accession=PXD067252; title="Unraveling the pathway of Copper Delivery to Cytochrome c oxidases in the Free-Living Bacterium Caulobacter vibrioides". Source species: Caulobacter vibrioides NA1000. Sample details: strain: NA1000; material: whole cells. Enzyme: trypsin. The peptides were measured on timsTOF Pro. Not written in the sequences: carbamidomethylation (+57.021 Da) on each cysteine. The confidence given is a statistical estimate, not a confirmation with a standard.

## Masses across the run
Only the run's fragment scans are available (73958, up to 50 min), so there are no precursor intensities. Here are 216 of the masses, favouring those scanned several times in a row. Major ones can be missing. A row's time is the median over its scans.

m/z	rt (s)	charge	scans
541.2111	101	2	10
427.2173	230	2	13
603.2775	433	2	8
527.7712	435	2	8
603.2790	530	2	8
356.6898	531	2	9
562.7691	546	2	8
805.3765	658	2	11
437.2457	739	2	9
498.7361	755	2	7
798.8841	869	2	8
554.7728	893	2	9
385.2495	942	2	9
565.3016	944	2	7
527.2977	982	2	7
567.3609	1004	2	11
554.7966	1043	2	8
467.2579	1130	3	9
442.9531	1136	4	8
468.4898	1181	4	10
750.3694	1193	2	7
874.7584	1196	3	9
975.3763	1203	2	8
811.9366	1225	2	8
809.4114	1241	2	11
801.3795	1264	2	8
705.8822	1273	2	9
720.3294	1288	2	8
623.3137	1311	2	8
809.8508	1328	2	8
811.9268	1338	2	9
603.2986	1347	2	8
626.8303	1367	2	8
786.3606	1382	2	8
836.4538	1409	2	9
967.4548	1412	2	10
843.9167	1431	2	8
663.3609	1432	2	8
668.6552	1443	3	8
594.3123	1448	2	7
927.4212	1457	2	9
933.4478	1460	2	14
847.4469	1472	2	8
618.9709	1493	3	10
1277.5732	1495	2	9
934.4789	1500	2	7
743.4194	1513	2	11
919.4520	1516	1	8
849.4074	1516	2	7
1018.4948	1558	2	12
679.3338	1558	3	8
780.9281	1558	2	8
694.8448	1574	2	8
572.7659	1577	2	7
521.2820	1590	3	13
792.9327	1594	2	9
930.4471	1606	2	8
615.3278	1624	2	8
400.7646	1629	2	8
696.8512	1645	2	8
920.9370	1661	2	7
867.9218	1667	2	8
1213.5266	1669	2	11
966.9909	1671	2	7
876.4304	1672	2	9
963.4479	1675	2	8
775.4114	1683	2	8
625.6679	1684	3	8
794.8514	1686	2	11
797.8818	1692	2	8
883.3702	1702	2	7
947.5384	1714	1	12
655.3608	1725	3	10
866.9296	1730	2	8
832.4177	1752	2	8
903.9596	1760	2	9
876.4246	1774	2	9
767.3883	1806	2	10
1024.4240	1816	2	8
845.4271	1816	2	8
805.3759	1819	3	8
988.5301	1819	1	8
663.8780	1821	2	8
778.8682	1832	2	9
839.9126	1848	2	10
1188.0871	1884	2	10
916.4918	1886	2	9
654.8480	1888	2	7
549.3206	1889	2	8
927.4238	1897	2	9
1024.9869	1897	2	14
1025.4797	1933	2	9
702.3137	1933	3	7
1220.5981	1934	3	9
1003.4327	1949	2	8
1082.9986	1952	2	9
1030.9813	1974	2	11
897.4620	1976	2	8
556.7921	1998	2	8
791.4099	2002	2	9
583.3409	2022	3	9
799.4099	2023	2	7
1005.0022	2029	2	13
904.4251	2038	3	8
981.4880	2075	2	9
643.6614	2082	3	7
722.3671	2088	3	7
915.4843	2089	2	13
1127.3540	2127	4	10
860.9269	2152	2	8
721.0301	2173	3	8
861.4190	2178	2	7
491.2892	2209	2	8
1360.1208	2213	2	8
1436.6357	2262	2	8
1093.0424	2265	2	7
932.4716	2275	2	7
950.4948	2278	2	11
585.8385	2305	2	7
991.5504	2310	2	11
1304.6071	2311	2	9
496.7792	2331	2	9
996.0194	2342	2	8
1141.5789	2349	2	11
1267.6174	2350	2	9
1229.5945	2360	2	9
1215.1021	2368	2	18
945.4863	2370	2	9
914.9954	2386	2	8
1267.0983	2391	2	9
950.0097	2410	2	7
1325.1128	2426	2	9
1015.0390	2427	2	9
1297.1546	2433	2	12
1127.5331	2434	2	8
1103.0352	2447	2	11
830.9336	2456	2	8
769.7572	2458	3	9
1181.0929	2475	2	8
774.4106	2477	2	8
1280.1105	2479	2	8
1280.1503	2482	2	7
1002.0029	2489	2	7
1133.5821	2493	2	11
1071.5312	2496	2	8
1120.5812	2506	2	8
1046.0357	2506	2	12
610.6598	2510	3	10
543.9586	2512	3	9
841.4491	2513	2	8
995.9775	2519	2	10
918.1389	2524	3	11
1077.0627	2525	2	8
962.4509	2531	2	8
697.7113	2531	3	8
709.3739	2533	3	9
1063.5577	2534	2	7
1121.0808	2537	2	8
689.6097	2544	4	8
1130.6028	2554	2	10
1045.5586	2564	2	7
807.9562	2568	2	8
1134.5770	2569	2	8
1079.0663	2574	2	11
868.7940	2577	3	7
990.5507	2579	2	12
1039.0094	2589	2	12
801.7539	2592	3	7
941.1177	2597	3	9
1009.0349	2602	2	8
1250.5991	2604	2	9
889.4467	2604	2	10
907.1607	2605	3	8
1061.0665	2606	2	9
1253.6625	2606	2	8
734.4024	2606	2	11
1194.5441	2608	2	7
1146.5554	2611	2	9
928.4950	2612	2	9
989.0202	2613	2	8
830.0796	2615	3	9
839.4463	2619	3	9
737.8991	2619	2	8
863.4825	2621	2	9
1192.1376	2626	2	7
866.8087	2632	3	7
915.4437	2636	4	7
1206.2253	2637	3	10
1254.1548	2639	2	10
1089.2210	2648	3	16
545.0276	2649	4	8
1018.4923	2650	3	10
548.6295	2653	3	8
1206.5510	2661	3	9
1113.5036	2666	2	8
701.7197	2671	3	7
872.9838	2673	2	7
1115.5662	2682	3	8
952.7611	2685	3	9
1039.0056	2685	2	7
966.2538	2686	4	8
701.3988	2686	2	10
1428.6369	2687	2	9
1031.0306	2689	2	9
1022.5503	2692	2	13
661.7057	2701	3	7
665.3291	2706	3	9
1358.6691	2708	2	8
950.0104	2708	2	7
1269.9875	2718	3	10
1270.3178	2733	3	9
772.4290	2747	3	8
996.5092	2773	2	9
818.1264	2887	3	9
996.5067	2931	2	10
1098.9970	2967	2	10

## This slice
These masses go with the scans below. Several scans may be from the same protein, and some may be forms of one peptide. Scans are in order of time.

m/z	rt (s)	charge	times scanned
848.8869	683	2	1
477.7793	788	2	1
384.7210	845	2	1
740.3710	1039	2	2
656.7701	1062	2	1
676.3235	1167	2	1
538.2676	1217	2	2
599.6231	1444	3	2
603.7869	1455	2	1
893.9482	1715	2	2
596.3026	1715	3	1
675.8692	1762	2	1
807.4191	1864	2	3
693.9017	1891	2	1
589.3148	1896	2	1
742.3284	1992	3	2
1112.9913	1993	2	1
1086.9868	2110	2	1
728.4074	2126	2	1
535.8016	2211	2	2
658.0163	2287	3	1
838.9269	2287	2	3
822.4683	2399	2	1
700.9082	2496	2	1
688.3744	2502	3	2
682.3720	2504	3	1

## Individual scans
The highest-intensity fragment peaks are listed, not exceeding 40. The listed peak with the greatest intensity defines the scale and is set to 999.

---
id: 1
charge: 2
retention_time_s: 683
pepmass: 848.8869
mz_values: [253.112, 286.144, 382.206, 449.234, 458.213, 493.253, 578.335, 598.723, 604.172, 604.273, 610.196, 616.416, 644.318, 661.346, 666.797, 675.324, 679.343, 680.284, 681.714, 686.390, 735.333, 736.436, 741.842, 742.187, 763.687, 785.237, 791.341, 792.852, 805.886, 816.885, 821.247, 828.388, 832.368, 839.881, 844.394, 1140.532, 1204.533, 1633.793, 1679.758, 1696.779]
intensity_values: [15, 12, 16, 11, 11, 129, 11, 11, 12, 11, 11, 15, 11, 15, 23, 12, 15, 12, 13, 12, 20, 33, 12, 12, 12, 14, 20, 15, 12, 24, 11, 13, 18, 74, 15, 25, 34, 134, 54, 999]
Peak assignments: 1204.533 (y11), 666.797 (y12 2+), 735.333 (y13 2+), 493.253 (b4), 661.346 (b6), 844.394 (y8-CH4SO), 644.318 (b6-NH3), 839.881 (p-H2O 2+), 1696.779 (p)
Possible identities:
#1 LNHQPAQM(ox)SGGEQQR: 90%
Source protein: Lipoprotein-releasing system ATP-binding protein LolD 2 (lolD2, Q9A6Z7)

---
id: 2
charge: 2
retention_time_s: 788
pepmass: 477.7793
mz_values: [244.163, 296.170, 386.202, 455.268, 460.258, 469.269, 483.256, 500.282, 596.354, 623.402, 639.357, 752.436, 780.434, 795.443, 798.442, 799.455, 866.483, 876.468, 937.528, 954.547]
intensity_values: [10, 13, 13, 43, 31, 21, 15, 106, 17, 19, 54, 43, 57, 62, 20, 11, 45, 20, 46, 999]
Peak assignments: 500.282 (y4), 455.268 (b5), 780.434 (b8), 386.202 (y3-NH3), 483.256 (y4-NH3), 639.357 (y5-NH3), 795.443 (y7-NH3), 866.483 (y8-NH3), 752.436 (a8), 469.269 (p-NH3 2+), 954.547 (p)
Possible identities:
#1 AAGVRPVER: 90%
Source protein: Circularly permuted ATP-grasp type 2 domain-containing protein (CC_1602, Q9A7W7)

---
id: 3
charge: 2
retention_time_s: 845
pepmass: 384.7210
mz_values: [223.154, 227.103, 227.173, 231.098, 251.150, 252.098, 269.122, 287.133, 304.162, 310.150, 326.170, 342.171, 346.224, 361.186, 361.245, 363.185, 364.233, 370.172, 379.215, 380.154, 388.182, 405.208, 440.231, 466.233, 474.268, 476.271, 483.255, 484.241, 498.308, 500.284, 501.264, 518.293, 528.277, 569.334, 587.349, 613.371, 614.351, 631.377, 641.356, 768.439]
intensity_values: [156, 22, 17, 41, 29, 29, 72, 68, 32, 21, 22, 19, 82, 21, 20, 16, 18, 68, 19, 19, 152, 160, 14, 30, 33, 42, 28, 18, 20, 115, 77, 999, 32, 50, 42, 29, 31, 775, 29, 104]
Peak assignments: -
Possible identities: not identified

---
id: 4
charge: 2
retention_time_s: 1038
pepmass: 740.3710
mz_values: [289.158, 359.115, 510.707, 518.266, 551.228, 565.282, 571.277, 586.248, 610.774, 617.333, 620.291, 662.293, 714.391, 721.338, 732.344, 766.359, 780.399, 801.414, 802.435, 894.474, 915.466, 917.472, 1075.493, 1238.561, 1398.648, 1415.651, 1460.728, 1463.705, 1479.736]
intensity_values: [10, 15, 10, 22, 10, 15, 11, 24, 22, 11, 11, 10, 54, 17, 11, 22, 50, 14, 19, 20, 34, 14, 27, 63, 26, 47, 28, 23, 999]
Peak assignments: 289.158 (y2), 518.266 (y4), 617.333 (y5), 714.391 (y6), 801.414 (y7), 915.466 (y8), 1075.493 (y9), 1238.561 (y10), 565.282 (b4), 766.359 (b6), 610.774 (y10-H2O 2+), 662.293 (b5-NH3), 1479.736 (p)
Possible identities:
#1 KIYCNSPVTQNR: 99%
Source protein: Glycosyltransferase (CCNA_01066, A0A0H3C6E6)

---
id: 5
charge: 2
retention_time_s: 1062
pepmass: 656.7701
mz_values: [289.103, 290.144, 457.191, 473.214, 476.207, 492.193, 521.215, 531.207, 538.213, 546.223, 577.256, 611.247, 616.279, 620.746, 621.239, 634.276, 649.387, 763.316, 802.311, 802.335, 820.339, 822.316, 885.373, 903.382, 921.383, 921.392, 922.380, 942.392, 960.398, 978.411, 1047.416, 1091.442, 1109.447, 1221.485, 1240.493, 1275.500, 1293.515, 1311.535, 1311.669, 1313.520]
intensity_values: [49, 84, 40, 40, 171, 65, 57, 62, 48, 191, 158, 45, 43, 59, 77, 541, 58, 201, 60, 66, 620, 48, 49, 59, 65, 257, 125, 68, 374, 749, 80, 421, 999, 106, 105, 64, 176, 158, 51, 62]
Peak assignments: 290.144 (y2), 476.207 (y4), 577.256 (y5), 634.276 (y6), 763.316 (y7), 820.339 (y8), 921.392 (y9), 978.411 (y10), 1109.447 (y11), 1240.493 (y12), 620.746 (y12 2+), 492.193 (b5), 802.335 (y8-H2O), 903.382 (y9-H2O), 960.398 (y10-H2O), 1091.442 (y11-H2O), 546.223 (y11-H2O 2+), 531.207 (b6-H2O)
Possible identities:
#1 AMMGTGEGTGEDR with an M+1 precursor: 90%
Source protein: Cell division protein FtsZ (ftsZ, B8H080)

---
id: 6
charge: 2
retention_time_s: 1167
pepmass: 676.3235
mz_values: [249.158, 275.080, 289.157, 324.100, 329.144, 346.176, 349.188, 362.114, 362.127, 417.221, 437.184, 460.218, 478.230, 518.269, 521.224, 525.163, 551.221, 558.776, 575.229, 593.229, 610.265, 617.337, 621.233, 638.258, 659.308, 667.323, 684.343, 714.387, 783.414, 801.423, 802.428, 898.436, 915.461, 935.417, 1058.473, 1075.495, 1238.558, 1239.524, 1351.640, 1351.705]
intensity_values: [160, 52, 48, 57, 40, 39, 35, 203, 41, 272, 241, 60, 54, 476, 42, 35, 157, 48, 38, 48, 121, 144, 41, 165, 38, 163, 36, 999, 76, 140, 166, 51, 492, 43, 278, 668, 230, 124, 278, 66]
Against scan 4, the neutral mass is about 128.10 Da lighter. Recurring here: scan 4's y2, y4, y5, y6, y7, y8, y9 and y10. Moved by the same mass: scan 4's b4 to 437.184 (b3 here), b6 to 638.258 (b5 here).
Peak assignments: 289.157 (y2), 417.221 (y3), 518.269 (y4), 617.337 (y5), 714.387 (y6), 801.423 (y7), 915.461 (y8), 1075.495 (y9), 1238.558 (y10), 437.184 (b3), 551.221 (b4), 638.258 (b5), 935.417 (b8), 349.188 (y6-NH3 2+), 783.414 (y7-H2O), 898.436 (y8-NH3), 1058.473 (y9-NH3), 621.233 (b5-NH3), 249.158 (a2), 610.265 (a5), 667.323 (p-H2O 2+), 1351.640 (p), 275.080 (internal-CN), 324.100 (internal-YC), 362.114 (internal-CNS)
Possible identities:
#1 IYCNSPVTQNR: 99%
Source protein: Glycosyltransferase (CCNA_01066, A0A0H3C6E6)

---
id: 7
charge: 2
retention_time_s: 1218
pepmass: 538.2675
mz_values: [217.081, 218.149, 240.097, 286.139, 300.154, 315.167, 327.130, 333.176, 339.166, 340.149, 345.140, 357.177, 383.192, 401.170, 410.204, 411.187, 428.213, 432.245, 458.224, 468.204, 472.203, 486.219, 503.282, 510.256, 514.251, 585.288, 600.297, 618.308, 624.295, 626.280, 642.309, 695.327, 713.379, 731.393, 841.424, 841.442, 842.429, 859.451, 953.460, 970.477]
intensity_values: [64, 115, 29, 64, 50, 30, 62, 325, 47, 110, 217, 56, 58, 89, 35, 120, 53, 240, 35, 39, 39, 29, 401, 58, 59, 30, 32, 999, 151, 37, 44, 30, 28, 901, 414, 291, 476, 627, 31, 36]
Peak assignments: 218.149 (y2), 333.176 (y3), 432.245 (y4), 503.282 (y5), 618.308 (y6), 731.393 (y7), 859.451 (y8), 217.081 (b2), 345.140 (b3), 458.224 (b4), 315.167 (y3-H2O), 600.297 (y6-H2O), 713.379 (y7-H2O), 841.442 (y8-H2O), 842.429 (y8-NH3), 970.477 (y9-H2O), 327.130 (b3-H2O), 626.280 (b6-H2O), 286.139 (internal-DAV), 300.154 (internal-LDA), 357.177 (internal-QLD), 428.213 (internal-QLDA), 486.219 (internal-EQLD)
Possible identities:
#1 SEQLDAVDAK: 99%
Source protein: Lrp-family transcriptional regulator (CCNA_03281, A0A0H3CCW8)

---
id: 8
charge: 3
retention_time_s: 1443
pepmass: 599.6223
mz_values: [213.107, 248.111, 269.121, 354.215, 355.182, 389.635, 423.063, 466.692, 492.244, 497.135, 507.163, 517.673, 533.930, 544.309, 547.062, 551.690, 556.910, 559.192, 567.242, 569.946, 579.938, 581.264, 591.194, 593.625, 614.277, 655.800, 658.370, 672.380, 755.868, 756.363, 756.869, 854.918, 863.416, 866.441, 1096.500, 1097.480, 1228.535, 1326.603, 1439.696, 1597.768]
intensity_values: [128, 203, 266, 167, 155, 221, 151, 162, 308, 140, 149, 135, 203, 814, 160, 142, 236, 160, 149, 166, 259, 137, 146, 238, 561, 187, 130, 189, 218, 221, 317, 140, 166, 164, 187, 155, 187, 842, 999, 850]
Peak assignments: 544.309 (y5), 866.441 (y8), 1096.500 (y10), 614.277 (y11 2+), 1326.603 (y12), 1439.696 (y13), 755.868 (y14 2+), 1597.768 (y15), 863.416 (y17 2+), 269.121 (b4-H2O), 593.625 (p-H2O 3+), 756.363 (y14 2+ 13C), 756.869 (y14 2+ 13C2)
Possible identities:
#1 AGASAIVMDDGHQNPSVK: 99%
Source protein: Tetraacyldisaccharide 4'-kinase (lpxK, B8GYH3)

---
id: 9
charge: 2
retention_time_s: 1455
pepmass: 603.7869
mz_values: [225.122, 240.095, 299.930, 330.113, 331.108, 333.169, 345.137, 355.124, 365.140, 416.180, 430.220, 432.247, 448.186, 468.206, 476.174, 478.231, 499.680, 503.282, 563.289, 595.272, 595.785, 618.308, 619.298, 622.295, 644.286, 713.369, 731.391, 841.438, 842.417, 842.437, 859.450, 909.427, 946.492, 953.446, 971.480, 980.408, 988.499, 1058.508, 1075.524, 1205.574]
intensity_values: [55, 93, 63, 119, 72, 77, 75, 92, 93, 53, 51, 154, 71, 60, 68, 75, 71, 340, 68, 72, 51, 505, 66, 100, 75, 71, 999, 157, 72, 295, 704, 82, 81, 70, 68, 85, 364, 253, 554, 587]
Compared with scan 7, this peptide measures about 131.04 Da heavier. The peaks in common include that scan's y4, y5, y6, y7 and y8. Moved by the same mass: scan 7's b3 to 476.174 (b4 here).
Peak assignments: 432.247 (y4), 503.282 (y5), 618.308 (y6), 731.391 (y7), 859.450 (y8), 988.499 (y9), 1075.524 (y10), 476.174 (b4), 841.438 (y8-H2O), 842.417 (y8-NH3), 1058.508 (y10-NH3), 330.113 (b3-H2O), 448.186 (a4), 595.272 (p-NH3 2+), 345.137 (internal-SEQ)
Possible identities:
#1 MSEQLDAVDAK: 99%
Source protein: Lrp-family transcriptional regulator (CCNA_03281, A0A0H3CCW8)

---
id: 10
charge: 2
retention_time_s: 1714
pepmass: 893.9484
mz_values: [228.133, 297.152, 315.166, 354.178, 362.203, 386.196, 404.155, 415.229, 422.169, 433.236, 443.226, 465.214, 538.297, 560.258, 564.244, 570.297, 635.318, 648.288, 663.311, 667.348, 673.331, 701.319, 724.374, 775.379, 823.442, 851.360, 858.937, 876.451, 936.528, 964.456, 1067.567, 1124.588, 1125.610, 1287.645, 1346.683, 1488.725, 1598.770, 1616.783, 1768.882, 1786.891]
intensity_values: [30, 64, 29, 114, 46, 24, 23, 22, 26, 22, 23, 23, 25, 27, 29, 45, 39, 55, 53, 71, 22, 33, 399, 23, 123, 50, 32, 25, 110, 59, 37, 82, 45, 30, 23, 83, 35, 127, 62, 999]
Peak assignments: 362.203 (y3), 433.236 (y4), 570.297 (y5), 667.348 (y6), 724.374 (y7), 823.442 (y8), 936.528 (y9), 1067.567 (y10), 1124.588 (y11), 1287.645 (y12), 1488.725 (y15), 1616.783 (y17), 228.133 (b3), 443.226 (b6), 663.311 (b8), 851.360 (b10), 964.456 (b11), 415.229 (y4-H2O), 635.318 (y12-H2O 2+), 1598.770 (y17-H2O), 1786.891 (p), 315.166 (internal-VGAS), 465.214 (internal-YGML)
Possible identities:
#1 AVGASGGYGMLVGPHASQK: 99%
Source protein: Circularly permuted ATP-grasp type 2 domain-containing protein (CC_1602, Q9A7W7)

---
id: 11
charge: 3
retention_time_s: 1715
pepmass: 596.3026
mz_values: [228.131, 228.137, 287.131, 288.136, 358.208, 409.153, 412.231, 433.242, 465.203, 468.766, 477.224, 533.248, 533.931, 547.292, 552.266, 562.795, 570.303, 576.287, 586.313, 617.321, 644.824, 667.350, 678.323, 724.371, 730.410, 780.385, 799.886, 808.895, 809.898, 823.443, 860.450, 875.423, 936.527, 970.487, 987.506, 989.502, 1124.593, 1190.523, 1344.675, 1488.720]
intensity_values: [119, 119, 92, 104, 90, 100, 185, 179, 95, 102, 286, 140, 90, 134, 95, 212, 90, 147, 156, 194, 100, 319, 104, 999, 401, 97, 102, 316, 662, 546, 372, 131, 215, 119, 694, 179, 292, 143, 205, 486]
The same neutral mass as scan 10, in a different charge state and at about the same time. Recurring here: that scan's y4, y5, y6, y7, y8, y9, y11 and y15.
Peak assignments: 433.242 (y4), 570.303 (y5), 667.350 (y6), 724.371 (y7), 823.443 (y8), 412.231 (y8 2+), 936.527 (y9), 468.766 (y9 2+), 1124.593 (y11), 562.795 (y11 2+), 1344.675 (y13), 1488.720 (y15), 780.385 (y16 2+), 808.895 (y17 2+), 228.137 (b3), 799.886 (y17-H2O 2+), 409.153 (internal-GYGM)
Possible identities:
#1 AVGASGGYGMLVGPHASQK: 99%
Source protein: Circularly permuted ATP-grasp type 2 domain-containing protein (CC_1602, Q9A7W7)

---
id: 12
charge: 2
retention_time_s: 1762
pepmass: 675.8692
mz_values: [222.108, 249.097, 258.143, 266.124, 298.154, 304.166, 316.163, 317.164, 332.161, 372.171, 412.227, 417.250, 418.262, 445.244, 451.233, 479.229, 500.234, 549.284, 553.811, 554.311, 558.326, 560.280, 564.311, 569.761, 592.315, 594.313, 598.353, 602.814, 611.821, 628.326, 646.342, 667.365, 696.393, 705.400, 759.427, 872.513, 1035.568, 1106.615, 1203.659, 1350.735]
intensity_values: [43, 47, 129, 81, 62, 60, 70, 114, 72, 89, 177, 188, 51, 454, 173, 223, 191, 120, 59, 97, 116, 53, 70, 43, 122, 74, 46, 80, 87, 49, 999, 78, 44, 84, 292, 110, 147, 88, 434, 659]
Peak assignments: 412.227 (y3), 549.284 (y4), 646.342 (y5), 759.427 (y6), 872.513 (y7), 1035.568 (y8), 1106.615 (y9), 553.811 (y9 2+), 1203.659 (y10), 316.163 (b3), 479.229 (b4), 592.315 (b5), 705.400 (b6), 602.814 (b10 2+), 258.143 (y2-NH3), 298.154 (b3-H2O), 594.313 (b10-NH3 2+), 451.233 (a4), 667.365 (p-NH3 2+), 1350.735 (p), 266.124 (internal-HQ), 332.161 (internal-PAY), 445.244 (internal-PAYL), 500.234 (internal-PHHQ), 558.326 (internal-PAYLI)
Possible identities:
#1 FPAYLIPHHQK: 99%
Source protein: Glycosyltransferase (CCNA_01066, A0A0H3C6E6)

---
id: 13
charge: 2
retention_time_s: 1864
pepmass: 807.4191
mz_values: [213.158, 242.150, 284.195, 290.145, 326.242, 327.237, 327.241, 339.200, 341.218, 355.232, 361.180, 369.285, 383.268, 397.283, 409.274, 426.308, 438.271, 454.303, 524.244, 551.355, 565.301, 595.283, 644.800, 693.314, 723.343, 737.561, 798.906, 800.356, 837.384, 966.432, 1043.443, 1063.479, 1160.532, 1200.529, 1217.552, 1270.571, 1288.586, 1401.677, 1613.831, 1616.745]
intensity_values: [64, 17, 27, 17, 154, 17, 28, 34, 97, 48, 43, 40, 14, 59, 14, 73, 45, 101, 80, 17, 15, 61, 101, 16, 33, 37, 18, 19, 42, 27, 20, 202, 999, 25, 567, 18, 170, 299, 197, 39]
Peak assignments: 290.145 (y2), 361.180 (y3), 524.244 (y4), 595.283 (y5), 723.343 (y6), 837.384 (y7), 966.432 (y8), 1063.479 (y9), 1160.532 (y10), 1217.552 (y11), 1288.586 (y12), 644.800 (y12 2+), 1401.677 (y13), 213.158 (b2), 326.242 (b3), 397.283 (b4), 454.303 (b5), 551.355 (b6), 1200.529 (y11-NH3), 1270.571 (y12-H2O), 369.285 (a4), 426.308 (a5), 798.906 (p-NH3 2+), 1613.831 (p), 242.150 (internal-IAG), 284.195 (internal-VIA), 339.200 (internal-IAGP), 341.218 (internal-VIAG)
Possible identities:
#1 LVIAGPPENQAYADR: 99%
Source protein: Glycosyltransferase (CCNA_01066, A0A0H3C6E6)

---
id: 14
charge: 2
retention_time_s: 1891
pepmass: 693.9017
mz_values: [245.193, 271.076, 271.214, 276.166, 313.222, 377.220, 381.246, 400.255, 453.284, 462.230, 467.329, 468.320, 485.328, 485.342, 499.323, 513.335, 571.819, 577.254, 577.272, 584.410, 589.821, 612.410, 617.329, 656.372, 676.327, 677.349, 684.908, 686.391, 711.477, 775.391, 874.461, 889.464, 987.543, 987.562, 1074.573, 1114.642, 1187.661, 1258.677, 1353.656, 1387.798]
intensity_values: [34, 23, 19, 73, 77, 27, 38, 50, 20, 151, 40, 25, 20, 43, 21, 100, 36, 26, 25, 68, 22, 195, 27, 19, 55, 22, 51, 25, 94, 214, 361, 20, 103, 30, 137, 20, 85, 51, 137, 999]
Peak assignments: 276.166 (y2), 462.230 (y4), 577.254 (y5), 676.327 (y6), 775.391 (y7), 874.461 (y8), 987.543 (y9), 1074.573 (y10), 1187.661 (y11), 313.222 (b3), 400.255 (b4), 513.335 (b5), 612.410 (b6), 711.477 (b7), 485.342 (a5), 584.410 (a6)
Possible identities:
#1 KALSLVVVDGETR: 99%
Source protein: Tetraacyldisaccharide 4'-kinase (lpxK, B8GYH3)

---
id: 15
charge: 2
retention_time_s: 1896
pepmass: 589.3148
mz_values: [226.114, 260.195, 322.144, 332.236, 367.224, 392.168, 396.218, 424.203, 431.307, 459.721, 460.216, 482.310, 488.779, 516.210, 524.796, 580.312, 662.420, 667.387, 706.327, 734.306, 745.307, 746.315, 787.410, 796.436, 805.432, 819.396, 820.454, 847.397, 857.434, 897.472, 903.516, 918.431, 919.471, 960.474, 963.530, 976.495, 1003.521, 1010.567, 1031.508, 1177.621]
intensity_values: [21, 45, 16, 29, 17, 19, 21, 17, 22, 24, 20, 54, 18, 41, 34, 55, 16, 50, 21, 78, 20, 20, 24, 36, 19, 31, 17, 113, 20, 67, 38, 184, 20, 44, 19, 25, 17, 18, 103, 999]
Peak assignments: 260.195 (y2), 662.420 (y6), 524.796 (y9 2+), 516.210 (b4), 734.306 (b6), 847.397 (b7), 424.203 (b7 2+), 918.431 (b8), 459.721 (b8 2+), 1031.508 (b9), 819.396 (a7), 1003.521 (a9), 580.312 (p-H2O 2+), 1177.621 (p)
Possible identities:
#1 ERDDFALAIK: 98%
Source protein: Circularly permuted ATP-grasp type 2 domain-containing protein (CC_1602, Q9A7W7)

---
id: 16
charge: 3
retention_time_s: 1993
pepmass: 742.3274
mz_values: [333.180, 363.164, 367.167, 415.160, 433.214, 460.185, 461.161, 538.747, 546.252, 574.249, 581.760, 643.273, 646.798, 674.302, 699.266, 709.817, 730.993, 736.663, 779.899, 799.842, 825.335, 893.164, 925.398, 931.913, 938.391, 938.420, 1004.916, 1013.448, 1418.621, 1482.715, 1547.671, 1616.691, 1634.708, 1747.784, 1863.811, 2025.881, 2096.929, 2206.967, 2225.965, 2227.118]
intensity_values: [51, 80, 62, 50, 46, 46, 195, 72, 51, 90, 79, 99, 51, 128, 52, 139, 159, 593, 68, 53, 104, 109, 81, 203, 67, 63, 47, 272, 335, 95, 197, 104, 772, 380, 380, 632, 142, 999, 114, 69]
Peak assignments: 825.335 (y7), 938.420 (y8), 581.760 (y10 2+), 674.302 (y12 2+), 1418.621 (y13), 709.817 (y13 2+), 1547.671 (y14), 1634.708 (y15), 1747.784 (y16), 931.913 (y17 2+), 2025.881 (y18), 1013.448 (y18 2+), 2096.929 (y19), 363.164 (b3), 1616.691 (y15-H2O), 1004.916 (y18-NH3 2+), 460.185 (b4-H2O), 461.161 (b4-NH3), 574.249 (b5-NH3), 938.391 (b17-NH3 2+), 736.663 (p-NH3 3+)
Possible identities:
#1 QAYDLSEAGQSHLDFDDTGR: 99%
Source protein: Glycosyltransferase (CCNA_01066, A0A0H3C6E6)

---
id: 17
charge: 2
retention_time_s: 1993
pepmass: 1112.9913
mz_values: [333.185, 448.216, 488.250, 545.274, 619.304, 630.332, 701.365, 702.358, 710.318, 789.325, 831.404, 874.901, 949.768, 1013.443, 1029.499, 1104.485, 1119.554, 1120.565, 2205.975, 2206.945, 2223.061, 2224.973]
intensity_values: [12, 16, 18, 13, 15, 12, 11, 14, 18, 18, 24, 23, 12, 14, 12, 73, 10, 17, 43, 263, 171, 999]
Peak assignments: 333.185 (y3), 448.216 (y4), 710.318 (y6), 1013.443 (y18 2+), 1104.485 (p-NH3 2+), 2224.973 (p)
Possible identities:
#1 QAYDLSEAGQSHLDFDDTGR: 60%
Source protein: Glycosyltransferase (CCNA_01066, A0A0H3C6E6), if the peptide is right

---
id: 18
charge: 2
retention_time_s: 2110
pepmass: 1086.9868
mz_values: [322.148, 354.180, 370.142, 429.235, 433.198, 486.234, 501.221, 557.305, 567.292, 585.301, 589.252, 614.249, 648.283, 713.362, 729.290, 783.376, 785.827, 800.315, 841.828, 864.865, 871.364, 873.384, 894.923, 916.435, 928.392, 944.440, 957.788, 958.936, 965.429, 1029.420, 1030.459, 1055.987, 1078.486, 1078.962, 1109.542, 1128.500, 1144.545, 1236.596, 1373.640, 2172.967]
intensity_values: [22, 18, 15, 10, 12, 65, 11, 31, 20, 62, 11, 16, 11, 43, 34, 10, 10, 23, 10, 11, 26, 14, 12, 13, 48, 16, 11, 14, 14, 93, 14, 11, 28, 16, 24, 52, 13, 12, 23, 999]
Peak assignments: 322.148 (y2), 614.249 (y4), 729.290 (y5), 800.315 (y6), 871.364 (y7), 928.392 (y8), 1029.420 (y9), 1128.500 (y10), 486.234 (b4), 585.301 (b5), 713.362 (b6), 873.384 (b7), 944.440 (b8), 1144.545 (b10), 1373.640 (b13), 965.429 (y9-CH4SO), 785.827 (y14-H2O 2+), 567.292 (b5-H2O), 557.305 (a5), 916.435 (a8), 1078.486 (p-NH3 2+), 2172.967 (p)
Possible identities:
#1 WAEVVQCATVTGAADYEM(ox)R: 99%
Source protein: Lrp-family transcriptional regulator (CCNA_03281, A0A0H3CCW8)

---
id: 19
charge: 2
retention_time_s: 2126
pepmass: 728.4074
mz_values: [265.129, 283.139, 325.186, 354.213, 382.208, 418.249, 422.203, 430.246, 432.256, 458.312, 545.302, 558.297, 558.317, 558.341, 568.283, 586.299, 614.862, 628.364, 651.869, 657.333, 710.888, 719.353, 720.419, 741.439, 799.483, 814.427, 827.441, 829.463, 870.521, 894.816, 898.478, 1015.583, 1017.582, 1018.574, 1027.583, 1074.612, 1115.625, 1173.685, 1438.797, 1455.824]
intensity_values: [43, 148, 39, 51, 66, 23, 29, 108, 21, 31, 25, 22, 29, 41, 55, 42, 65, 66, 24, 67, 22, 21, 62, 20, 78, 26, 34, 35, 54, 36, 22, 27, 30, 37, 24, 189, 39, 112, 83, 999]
Peak assignments: 430.246 (y3), 558.341 (y4), 799.483 (y7), 870.521 (y8), 1017.582 (y9), 1074.612 (y10), 1173.685 (y11), 283.139 (b3), 382.208 (b4), 586.299 (b6), 657.333 (b7), 827.441 (b9), 898.478 (b10), 265.129 (b3-H2O), 422.203 (b5-NH3), 568.283 (b6-H2O), 354.213 (a4), 325.186 (internal-PQV)
Possible identities:
#1 GPQVGFAGIAKPWK: 99%
Source protein: Tetraacyldisaccharide 4'-kinase (lpxK, B8GYH3)

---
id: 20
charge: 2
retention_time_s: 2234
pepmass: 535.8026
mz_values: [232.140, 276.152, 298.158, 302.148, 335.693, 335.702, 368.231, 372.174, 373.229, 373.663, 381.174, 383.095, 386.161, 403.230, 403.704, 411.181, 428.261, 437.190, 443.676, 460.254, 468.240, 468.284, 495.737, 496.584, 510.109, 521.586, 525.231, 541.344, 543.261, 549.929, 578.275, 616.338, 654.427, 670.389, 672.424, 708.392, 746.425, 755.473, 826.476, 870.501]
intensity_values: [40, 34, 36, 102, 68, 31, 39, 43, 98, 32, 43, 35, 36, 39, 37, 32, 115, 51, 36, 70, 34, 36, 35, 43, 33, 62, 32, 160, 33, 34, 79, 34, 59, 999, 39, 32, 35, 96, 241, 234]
Peak assignments: 232.140 (y2), 460.254 (y4), 670.389 (y6), 335.693 (y6 2+), 826.476 (y8), 302.148 (b3)
Possible identities:
#1 LMGVPLVEGR: 95%
Source protein: Circularly permuted ATP-grasp type 2 domain-containing protein (CC_1602, Q9A7W7)
Probable second peptide in the scan: SIDTLIPVGR, 2+, precursor 535.81. Ions: 428.261 (y4), 541.344 (y5), 654.427 (y6), 755.473 (y7), 870.501 (y8)

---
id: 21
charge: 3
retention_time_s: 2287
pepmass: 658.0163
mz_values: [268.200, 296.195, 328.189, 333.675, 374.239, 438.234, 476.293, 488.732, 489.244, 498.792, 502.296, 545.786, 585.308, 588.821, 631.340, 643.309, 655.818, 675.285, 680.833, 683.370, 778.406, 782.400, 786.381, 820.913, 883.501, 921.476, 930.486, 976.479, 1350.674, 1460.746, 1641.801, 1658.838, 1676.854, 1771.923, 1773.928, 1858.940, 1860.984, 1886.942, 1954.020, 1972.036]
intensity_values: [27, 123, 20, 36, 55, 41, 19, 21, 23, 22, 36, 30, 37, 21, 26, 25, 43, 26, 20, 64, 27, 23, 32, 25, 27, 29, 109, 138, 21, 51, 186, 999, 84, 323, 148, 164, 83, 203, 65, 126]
Peak assignments: 374.239 (y4), 502.296 (y5), 631.340 (y6), 778.406 (y7), 976.479 (y9), 488.732 (y9 2+), 1460.746 (y13), 1658.838 (y15), 1771.923 (y16), 1858.940 (y17), 883.501 (b8), 498.792 (b9 2+), 1641.801 (y15-NH3), 820.913 (y15-H2O 2+), 921.476 (y17-NH3 2+), 296.195 (b3-H2O), 588.821 (b11-H2O 2+), 1972.036 (p), 683.370 (internal-PTKENL)
Possible identities:
#1 LSLPTKENLDT(-h2o)FEQAVGK: 60%
#2 LSLPTKENLD(-h2o)TFEQAVGK: 30%
Same sequence; the site is what is uncertain.
Source protein: Lrp-family transcriptional regulator (CCNA_03281, A0A0H3CCW8)

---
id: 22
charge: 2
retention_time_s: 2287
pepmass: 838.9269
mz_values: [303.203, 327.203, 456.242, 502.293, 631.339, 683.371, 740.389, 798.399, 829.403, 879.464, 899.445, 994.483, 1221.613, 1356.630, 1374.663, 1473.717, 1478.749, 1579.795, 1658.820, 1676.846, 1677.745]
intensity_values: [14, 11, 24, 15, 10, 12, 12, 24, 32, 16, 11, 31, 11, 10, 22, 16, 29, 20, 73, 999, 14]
Peak assignments: 303.203 (y3), 502.293 (y5), 631.339 (y6), 879.464 (y8), 994.483 (y9), 1221.613 (y11), 1478.749 (y13), 1579.795 (y14), 327.203 (b3), 456.242 (b4), 683.371 (b6), 798.399 (b7), 899.445 (b8), 1374.663 (b12), 1473.717 (b13), 1356.630 (b12-H2O), 1676.846 (p)
Possible identities:
#1 PTKENLDTFEQAVGK: 99%
Source protein: Lrp-family transcriptional regulator (CCNA_03281, A0A0H3CCW8)

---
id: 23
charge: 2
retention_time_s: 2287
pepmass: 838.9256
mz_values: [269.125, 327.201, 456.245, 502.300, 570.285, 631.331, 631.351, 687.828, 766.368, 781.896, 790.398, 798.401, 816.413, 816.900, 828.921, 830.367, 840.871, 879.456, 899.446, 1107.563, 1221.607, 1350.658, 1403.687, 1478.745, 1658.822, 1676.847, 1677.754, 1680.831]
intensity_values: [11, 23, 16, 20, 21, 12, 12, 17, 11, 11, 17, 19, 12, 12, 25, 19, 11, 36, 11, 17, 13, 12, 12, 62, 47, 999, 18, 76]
Same precursor as scan 22 and at about the same time. The peaks in common include scan 22's b4, b7, b8, y5, y6, y8, y11 and y13.
Peak assignments: 502.300 (y5), 631.331 (y6), 879.456 (y8), 1107.563 (y10), 1221.607 (y11), 1350.658 (y12), 1478.745 (y13), 790.398 (y14 2+), 327.201 (b3), 456.245 (b4), 570.285 (b5), 798.401 (b7), 899.446 (b8), 687.828 (b12 2+), 781.896 (y14-NH3 2+), 1676.847 (p)
Possible identities:
#1 PTKENLDTFEQAVGK: 99%
Source protein: Lrp-family transcriptional regulator (CCNA_03281, A0A0H3CCW8)

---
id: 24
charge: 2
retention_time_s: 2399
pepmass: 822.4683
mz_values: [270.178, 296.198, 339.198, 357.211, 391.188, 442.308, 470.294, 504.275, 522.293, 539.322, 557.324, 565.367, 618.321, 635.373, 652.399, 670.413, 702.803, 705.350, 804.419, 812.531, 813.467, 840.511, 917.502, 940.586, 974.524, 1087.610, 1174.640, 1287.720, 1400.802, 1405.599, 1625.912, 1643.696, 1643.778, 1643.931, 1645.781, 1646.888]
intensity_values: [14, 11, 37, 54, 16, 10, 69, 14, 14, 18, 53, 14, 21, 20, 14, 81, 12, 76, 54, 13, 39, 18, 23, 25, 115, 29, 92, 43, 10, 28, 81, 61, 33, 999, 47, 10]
Peak assignments: 391.188 (y3), 504.275 (y4), 618.321 (y5), 705.350 (y6), 804.419 (y7), 917.502 (y8), 974.524 (y9), 1087.610 (y10), 1174.640 (y11), 1287.720 (y12), 1400.802 (y13), 357.211 (b3), 470.294 (b4), 557.324 (b5), 670.413 (b6), 840.511 (b8), 339.198 (b3-H2O), 539.322 (b5-H2O), 652.399 (b6-H2O), 813.467 (p-H2O 2+), 1643.931 (p), 270.178 (internal-GLV)
Possible identities:
#1 DKLLSLGLVSNIESR: 99%
Source protein: Lrp-family transcriptional regulator (CCNA_03281, A0A0H3CCW8)

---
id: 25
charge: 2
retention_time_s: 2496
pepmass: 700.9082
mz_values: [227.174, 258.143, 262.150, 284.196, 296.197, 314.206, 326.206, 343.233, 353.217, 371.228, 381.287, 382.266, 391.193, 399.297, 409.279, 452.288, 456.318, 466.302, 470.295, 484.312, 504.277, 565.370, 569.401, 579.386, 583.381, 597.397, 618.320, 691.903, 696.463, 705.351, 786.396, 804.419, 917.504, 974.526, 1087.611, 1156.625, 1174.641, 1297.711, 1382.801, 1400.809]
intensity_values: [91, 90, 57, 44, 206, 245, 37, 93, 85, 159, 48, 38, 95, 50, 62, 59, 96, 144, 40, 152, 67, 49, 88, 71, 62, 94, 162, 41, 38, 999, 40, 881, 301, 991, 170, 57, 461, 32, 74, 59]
Relative to scan 24, this peptide measures about 243.12 Da lighter. Shared peaks include that scan's y4, y5, y6, y7, y8, y9, y10 and y11. Shifted by that mass: scan 24's b4 to 227.174 (b2 here), b5 to 314.206 (b3 here), b8 to 597.397 (b6 here).
Peak assignments: 262.150 (y2), 391.193 (y3), 504.277 (y4), 618.320 (y5), 705.351 (y6), 804.419 (y7), 917.504 (y8), 974.526 (y9), 1087.611 (y10), 1174.641 (y11), 227.174 (b2), 314.206 (b3), 484.312 (b5), 597.397 (b6), 696.463 (b7), 1156.625 (y11-H2O), 296.197 (b3-H2O), 409.279 (b4-H2O), 466.302 (b5-H2O), 579.386 (b6-H2O), 456.318 (a5), 569.401 (a6), 691.903 (p-H2O 2+), 1400.809 (p), 258.143 (internal-SLG), 284.196 (internal-LGL), 371.228 (internal-LSLG)
Possible identities:
#1 LLSLGLVSNIESR: 99%
Source protein: Lrp-family transcriptional regulator (CCNA_03281, A0A0H3CCW8)

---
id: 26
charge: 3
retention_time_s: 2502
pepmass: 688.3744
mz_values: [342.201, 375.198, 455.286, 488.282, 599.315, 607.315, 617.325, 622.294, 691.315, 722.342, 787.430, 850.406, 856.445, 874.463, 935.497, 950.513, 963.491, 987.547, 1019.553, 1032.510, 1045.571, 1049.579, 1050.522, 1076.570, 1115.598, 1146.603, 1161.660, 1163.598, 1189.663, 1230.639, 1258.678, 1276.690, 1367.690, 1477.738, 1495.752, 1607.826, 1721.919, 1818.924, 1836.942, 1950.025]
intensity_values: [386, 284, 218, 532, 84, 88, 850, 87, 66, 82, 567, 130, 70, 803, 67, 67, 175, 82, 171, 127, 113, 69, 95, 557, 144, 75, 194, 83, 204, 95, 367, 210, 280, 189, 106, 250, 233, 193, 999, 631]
Peak assignments: 375.198 (y3), 488.282 (y4), 617.325 (y5), 787.430 (y7), 874.463 (y8), 987.547 (y9), 1115.598 (y11), 1230.639 (y12), 1367.690 (y13), 1495.752 (y14), 1721.919 (y16), 1836.942 (y17), 1950.025 (y18), 342.201 (b3), 455.286 (b4), 1019.553 (b9), 1076.570 (b10), 1189.663 (b11), 1276.690 (b12), 599.315 (y5-H2O), 856.445 (y8-H2O), 1477.738 (y14-H2O), 1818.924 (y17-H2O), 1258.678 (b12-H2O), 1161.660 (a11)
Possible identities:
#1 ILDLIQHDAGLSVAEIAER: 99%
Source protein: Lrp-family transcriptional regulator (CCNA_03281, A0A0H3CCW8)

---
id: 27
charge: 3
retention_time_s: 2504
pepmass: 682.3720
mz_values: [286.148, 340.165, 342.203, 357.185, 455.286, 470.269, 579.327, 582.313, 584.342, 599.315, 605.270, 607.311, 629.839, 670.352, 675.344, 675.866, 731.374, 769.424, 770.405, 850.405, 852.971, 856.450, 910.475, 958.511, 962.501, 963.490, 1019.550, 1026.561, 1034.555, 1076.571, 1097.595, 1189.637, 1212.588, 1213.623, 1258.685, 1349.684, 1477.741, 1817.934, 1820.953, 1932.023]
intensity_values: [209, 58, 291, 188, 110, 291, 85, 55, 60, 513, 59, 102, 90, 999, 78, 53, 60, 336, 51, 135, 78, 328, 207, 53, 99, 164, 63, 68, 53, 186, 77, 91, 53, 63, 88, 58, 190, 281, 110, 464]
Against scan 26, the neutral mass is about 18.01 Da lighter. Recurring here: that scan's b3, b4, b9 and b10. Shifted by that mass: scan 26's y3 to 357.185, y4 to 470.269, y5 to 599.315, y7 to 769.424, y8 to 856.450.
Peak assignments: 286.148 (y2), 357.185 (y3), 470.269 (y4), 599.315 (y5), 670.352 (y6), 769.424 (y7), 856.450 (y8), 1026.561 (y10), 1097.595 (y11), 1349.684 (y13), 675.344 (y13 2+), 1477.741 (y14), 1932.023 (y18), 342.203 (b3), 455.286 (b4), 1019.550 (b9), 1076.571 (b10), 340.165 (y3-NH3), 1258.685 (b12-H2O), 629.839 (b12-H2O 2+)
Possible identities:
#1 ILDLIQHDAGLSVAEIAE(-h2o)R: 85%
Source protein: Lrp-family transcriptional regulator (CCNA_03281, A0A0H3CCW8)

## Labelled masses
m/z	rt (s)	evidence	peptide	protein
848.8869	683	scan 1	LNHQPAQM(ox)SGGEQQR	lolD2
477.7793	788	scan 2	AAGVRPVER	Circularly permuted ATP-grasp type 2 domain-containing protein (Q9A7W7)
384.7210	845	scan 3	unknown	-
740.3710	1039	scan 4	KIYCNSPVTQNR	Glycosyltransferase (A0A0H3C6E6)
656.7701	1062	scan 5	AMMGTGEGTGEDR with an M+1 precursor	ftsZ
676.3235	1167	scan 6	IYCNSPVTQNR	Glycosyltransferase (A0A0H3C6E6)
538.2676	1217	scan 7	SEQLDAVDAK	Lrp-family transcriptional regulator (A0A0H3CCW8)
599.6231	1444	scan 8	AGASAIVMDDGHQNPSVK	lpxK
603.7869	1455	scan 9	MSEQLDAVDAK	Lrp-family transcriptional regulator (A0A0H3CCW8)
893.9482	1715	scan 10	AVGASGGYGMLVGPHASQK	Circularly permuted ATP-grasp type 2 domain-containing protein (Q9A7W7)
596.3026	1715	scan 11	AVGASGGYGMLVGPHASQK	Circularly permuted ATP-grasp type 2 domain-containing protein (Q9A7W7)
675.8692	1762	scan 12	FPAYLIPHHQK	Glycosyltransferase (A0A0H3C6E6)
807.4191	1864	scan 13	LVIAGPPENQAYADR	Glycosyltransferase (A0A0H3C6E6)
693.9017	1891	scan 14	KALSLVVVDGETR	lpxK
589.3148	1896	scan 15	ERDDFALAIK	Circularly permuted ATP-grasp type 2 domain-containing protein (Q9A7W7)
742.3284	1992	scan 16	QAYDLSEAGQSHLDFDDTGR	Glycosyltransferase (A0A0H3C6E6)
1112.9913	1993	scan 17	QAYDLSEAGQSHLDFDDTGR (uncertain)	Glycosyltransferase (A0A0H3C6E6), if the peptide is right
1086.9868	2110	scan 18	WAEVVQCATVTGAADYEM(ox)R	Lrp-family transcriptional regulator (A0A0H3CCW8)
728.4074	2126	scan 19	GPQVGFAGIAKPWK	lpxK
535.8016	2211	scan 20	LMGVPLVEGR	Circularly permuted ATP-grasp type 2 domain-containing protein (Q9A7W7)
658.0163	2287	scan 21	LSLPTKENLDT(-h2o)FEQAVGK (site uncertain)	Lrp-family transcriptional regulator (A0A0H3CCW8)
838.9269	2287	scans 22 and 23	PTKENLDTFEQAVGK	Lrp-family transcriptional regulator (A0A0H3CCW8)
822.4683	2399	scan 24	DKLLSLGLVSNIESR	Lrp-family transcriptional regulator (A0A0H3CCW8)
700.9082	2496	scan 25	LLSLGLVSNIESR	Lrp-family transcriptional regulator (A0A0H3CCW8)
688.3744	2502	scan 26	ILDLIQHDAGLSVAEIAER	Lrp-family transcriptional regulator (A0A0H3CCW8)
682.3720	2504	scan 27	ILDLIQHDAGLSVAEIAE(-h2o)R	Lrp-family transcriptional regulator (A0A0H3CCW8)

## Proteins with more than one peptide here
- Scans 2, 10, 11, 15 and 20: 4 peptides of Circularly permuted ATP-grasp type 2 domain-containing protein (CC_1602, Q9A7W7). These scans cover residues 247-255, 298-307 and 426-454 of its 545 residues.
- Scans 4, 6, 12, 13 and 16: 5 peptides of Glycosyltransferase (CCNA_01066, A0A0H3C6E6). These scans cover residues 74-84, 94-113, 132-143 and 202-216 of its 345 residues. Scan 17 may belong here too.
- Scans 7, 9, 18, 21, 22, 23, 24, 25, 26 and 27: 8 peptides of Lrp-family transcriptional regulator (CCNA_03281, A0A0H3CCW8). These scans cover residues 1-30, 75-111 and 126-140 of its 165 residues.
- Scans 8, 14 and 19: 3 peptides of Tetraacyldisaccharide 4'-kinase (lpxK, B8GYH3). These scans cover residues 138-168 and 237-250 of its 335 residues.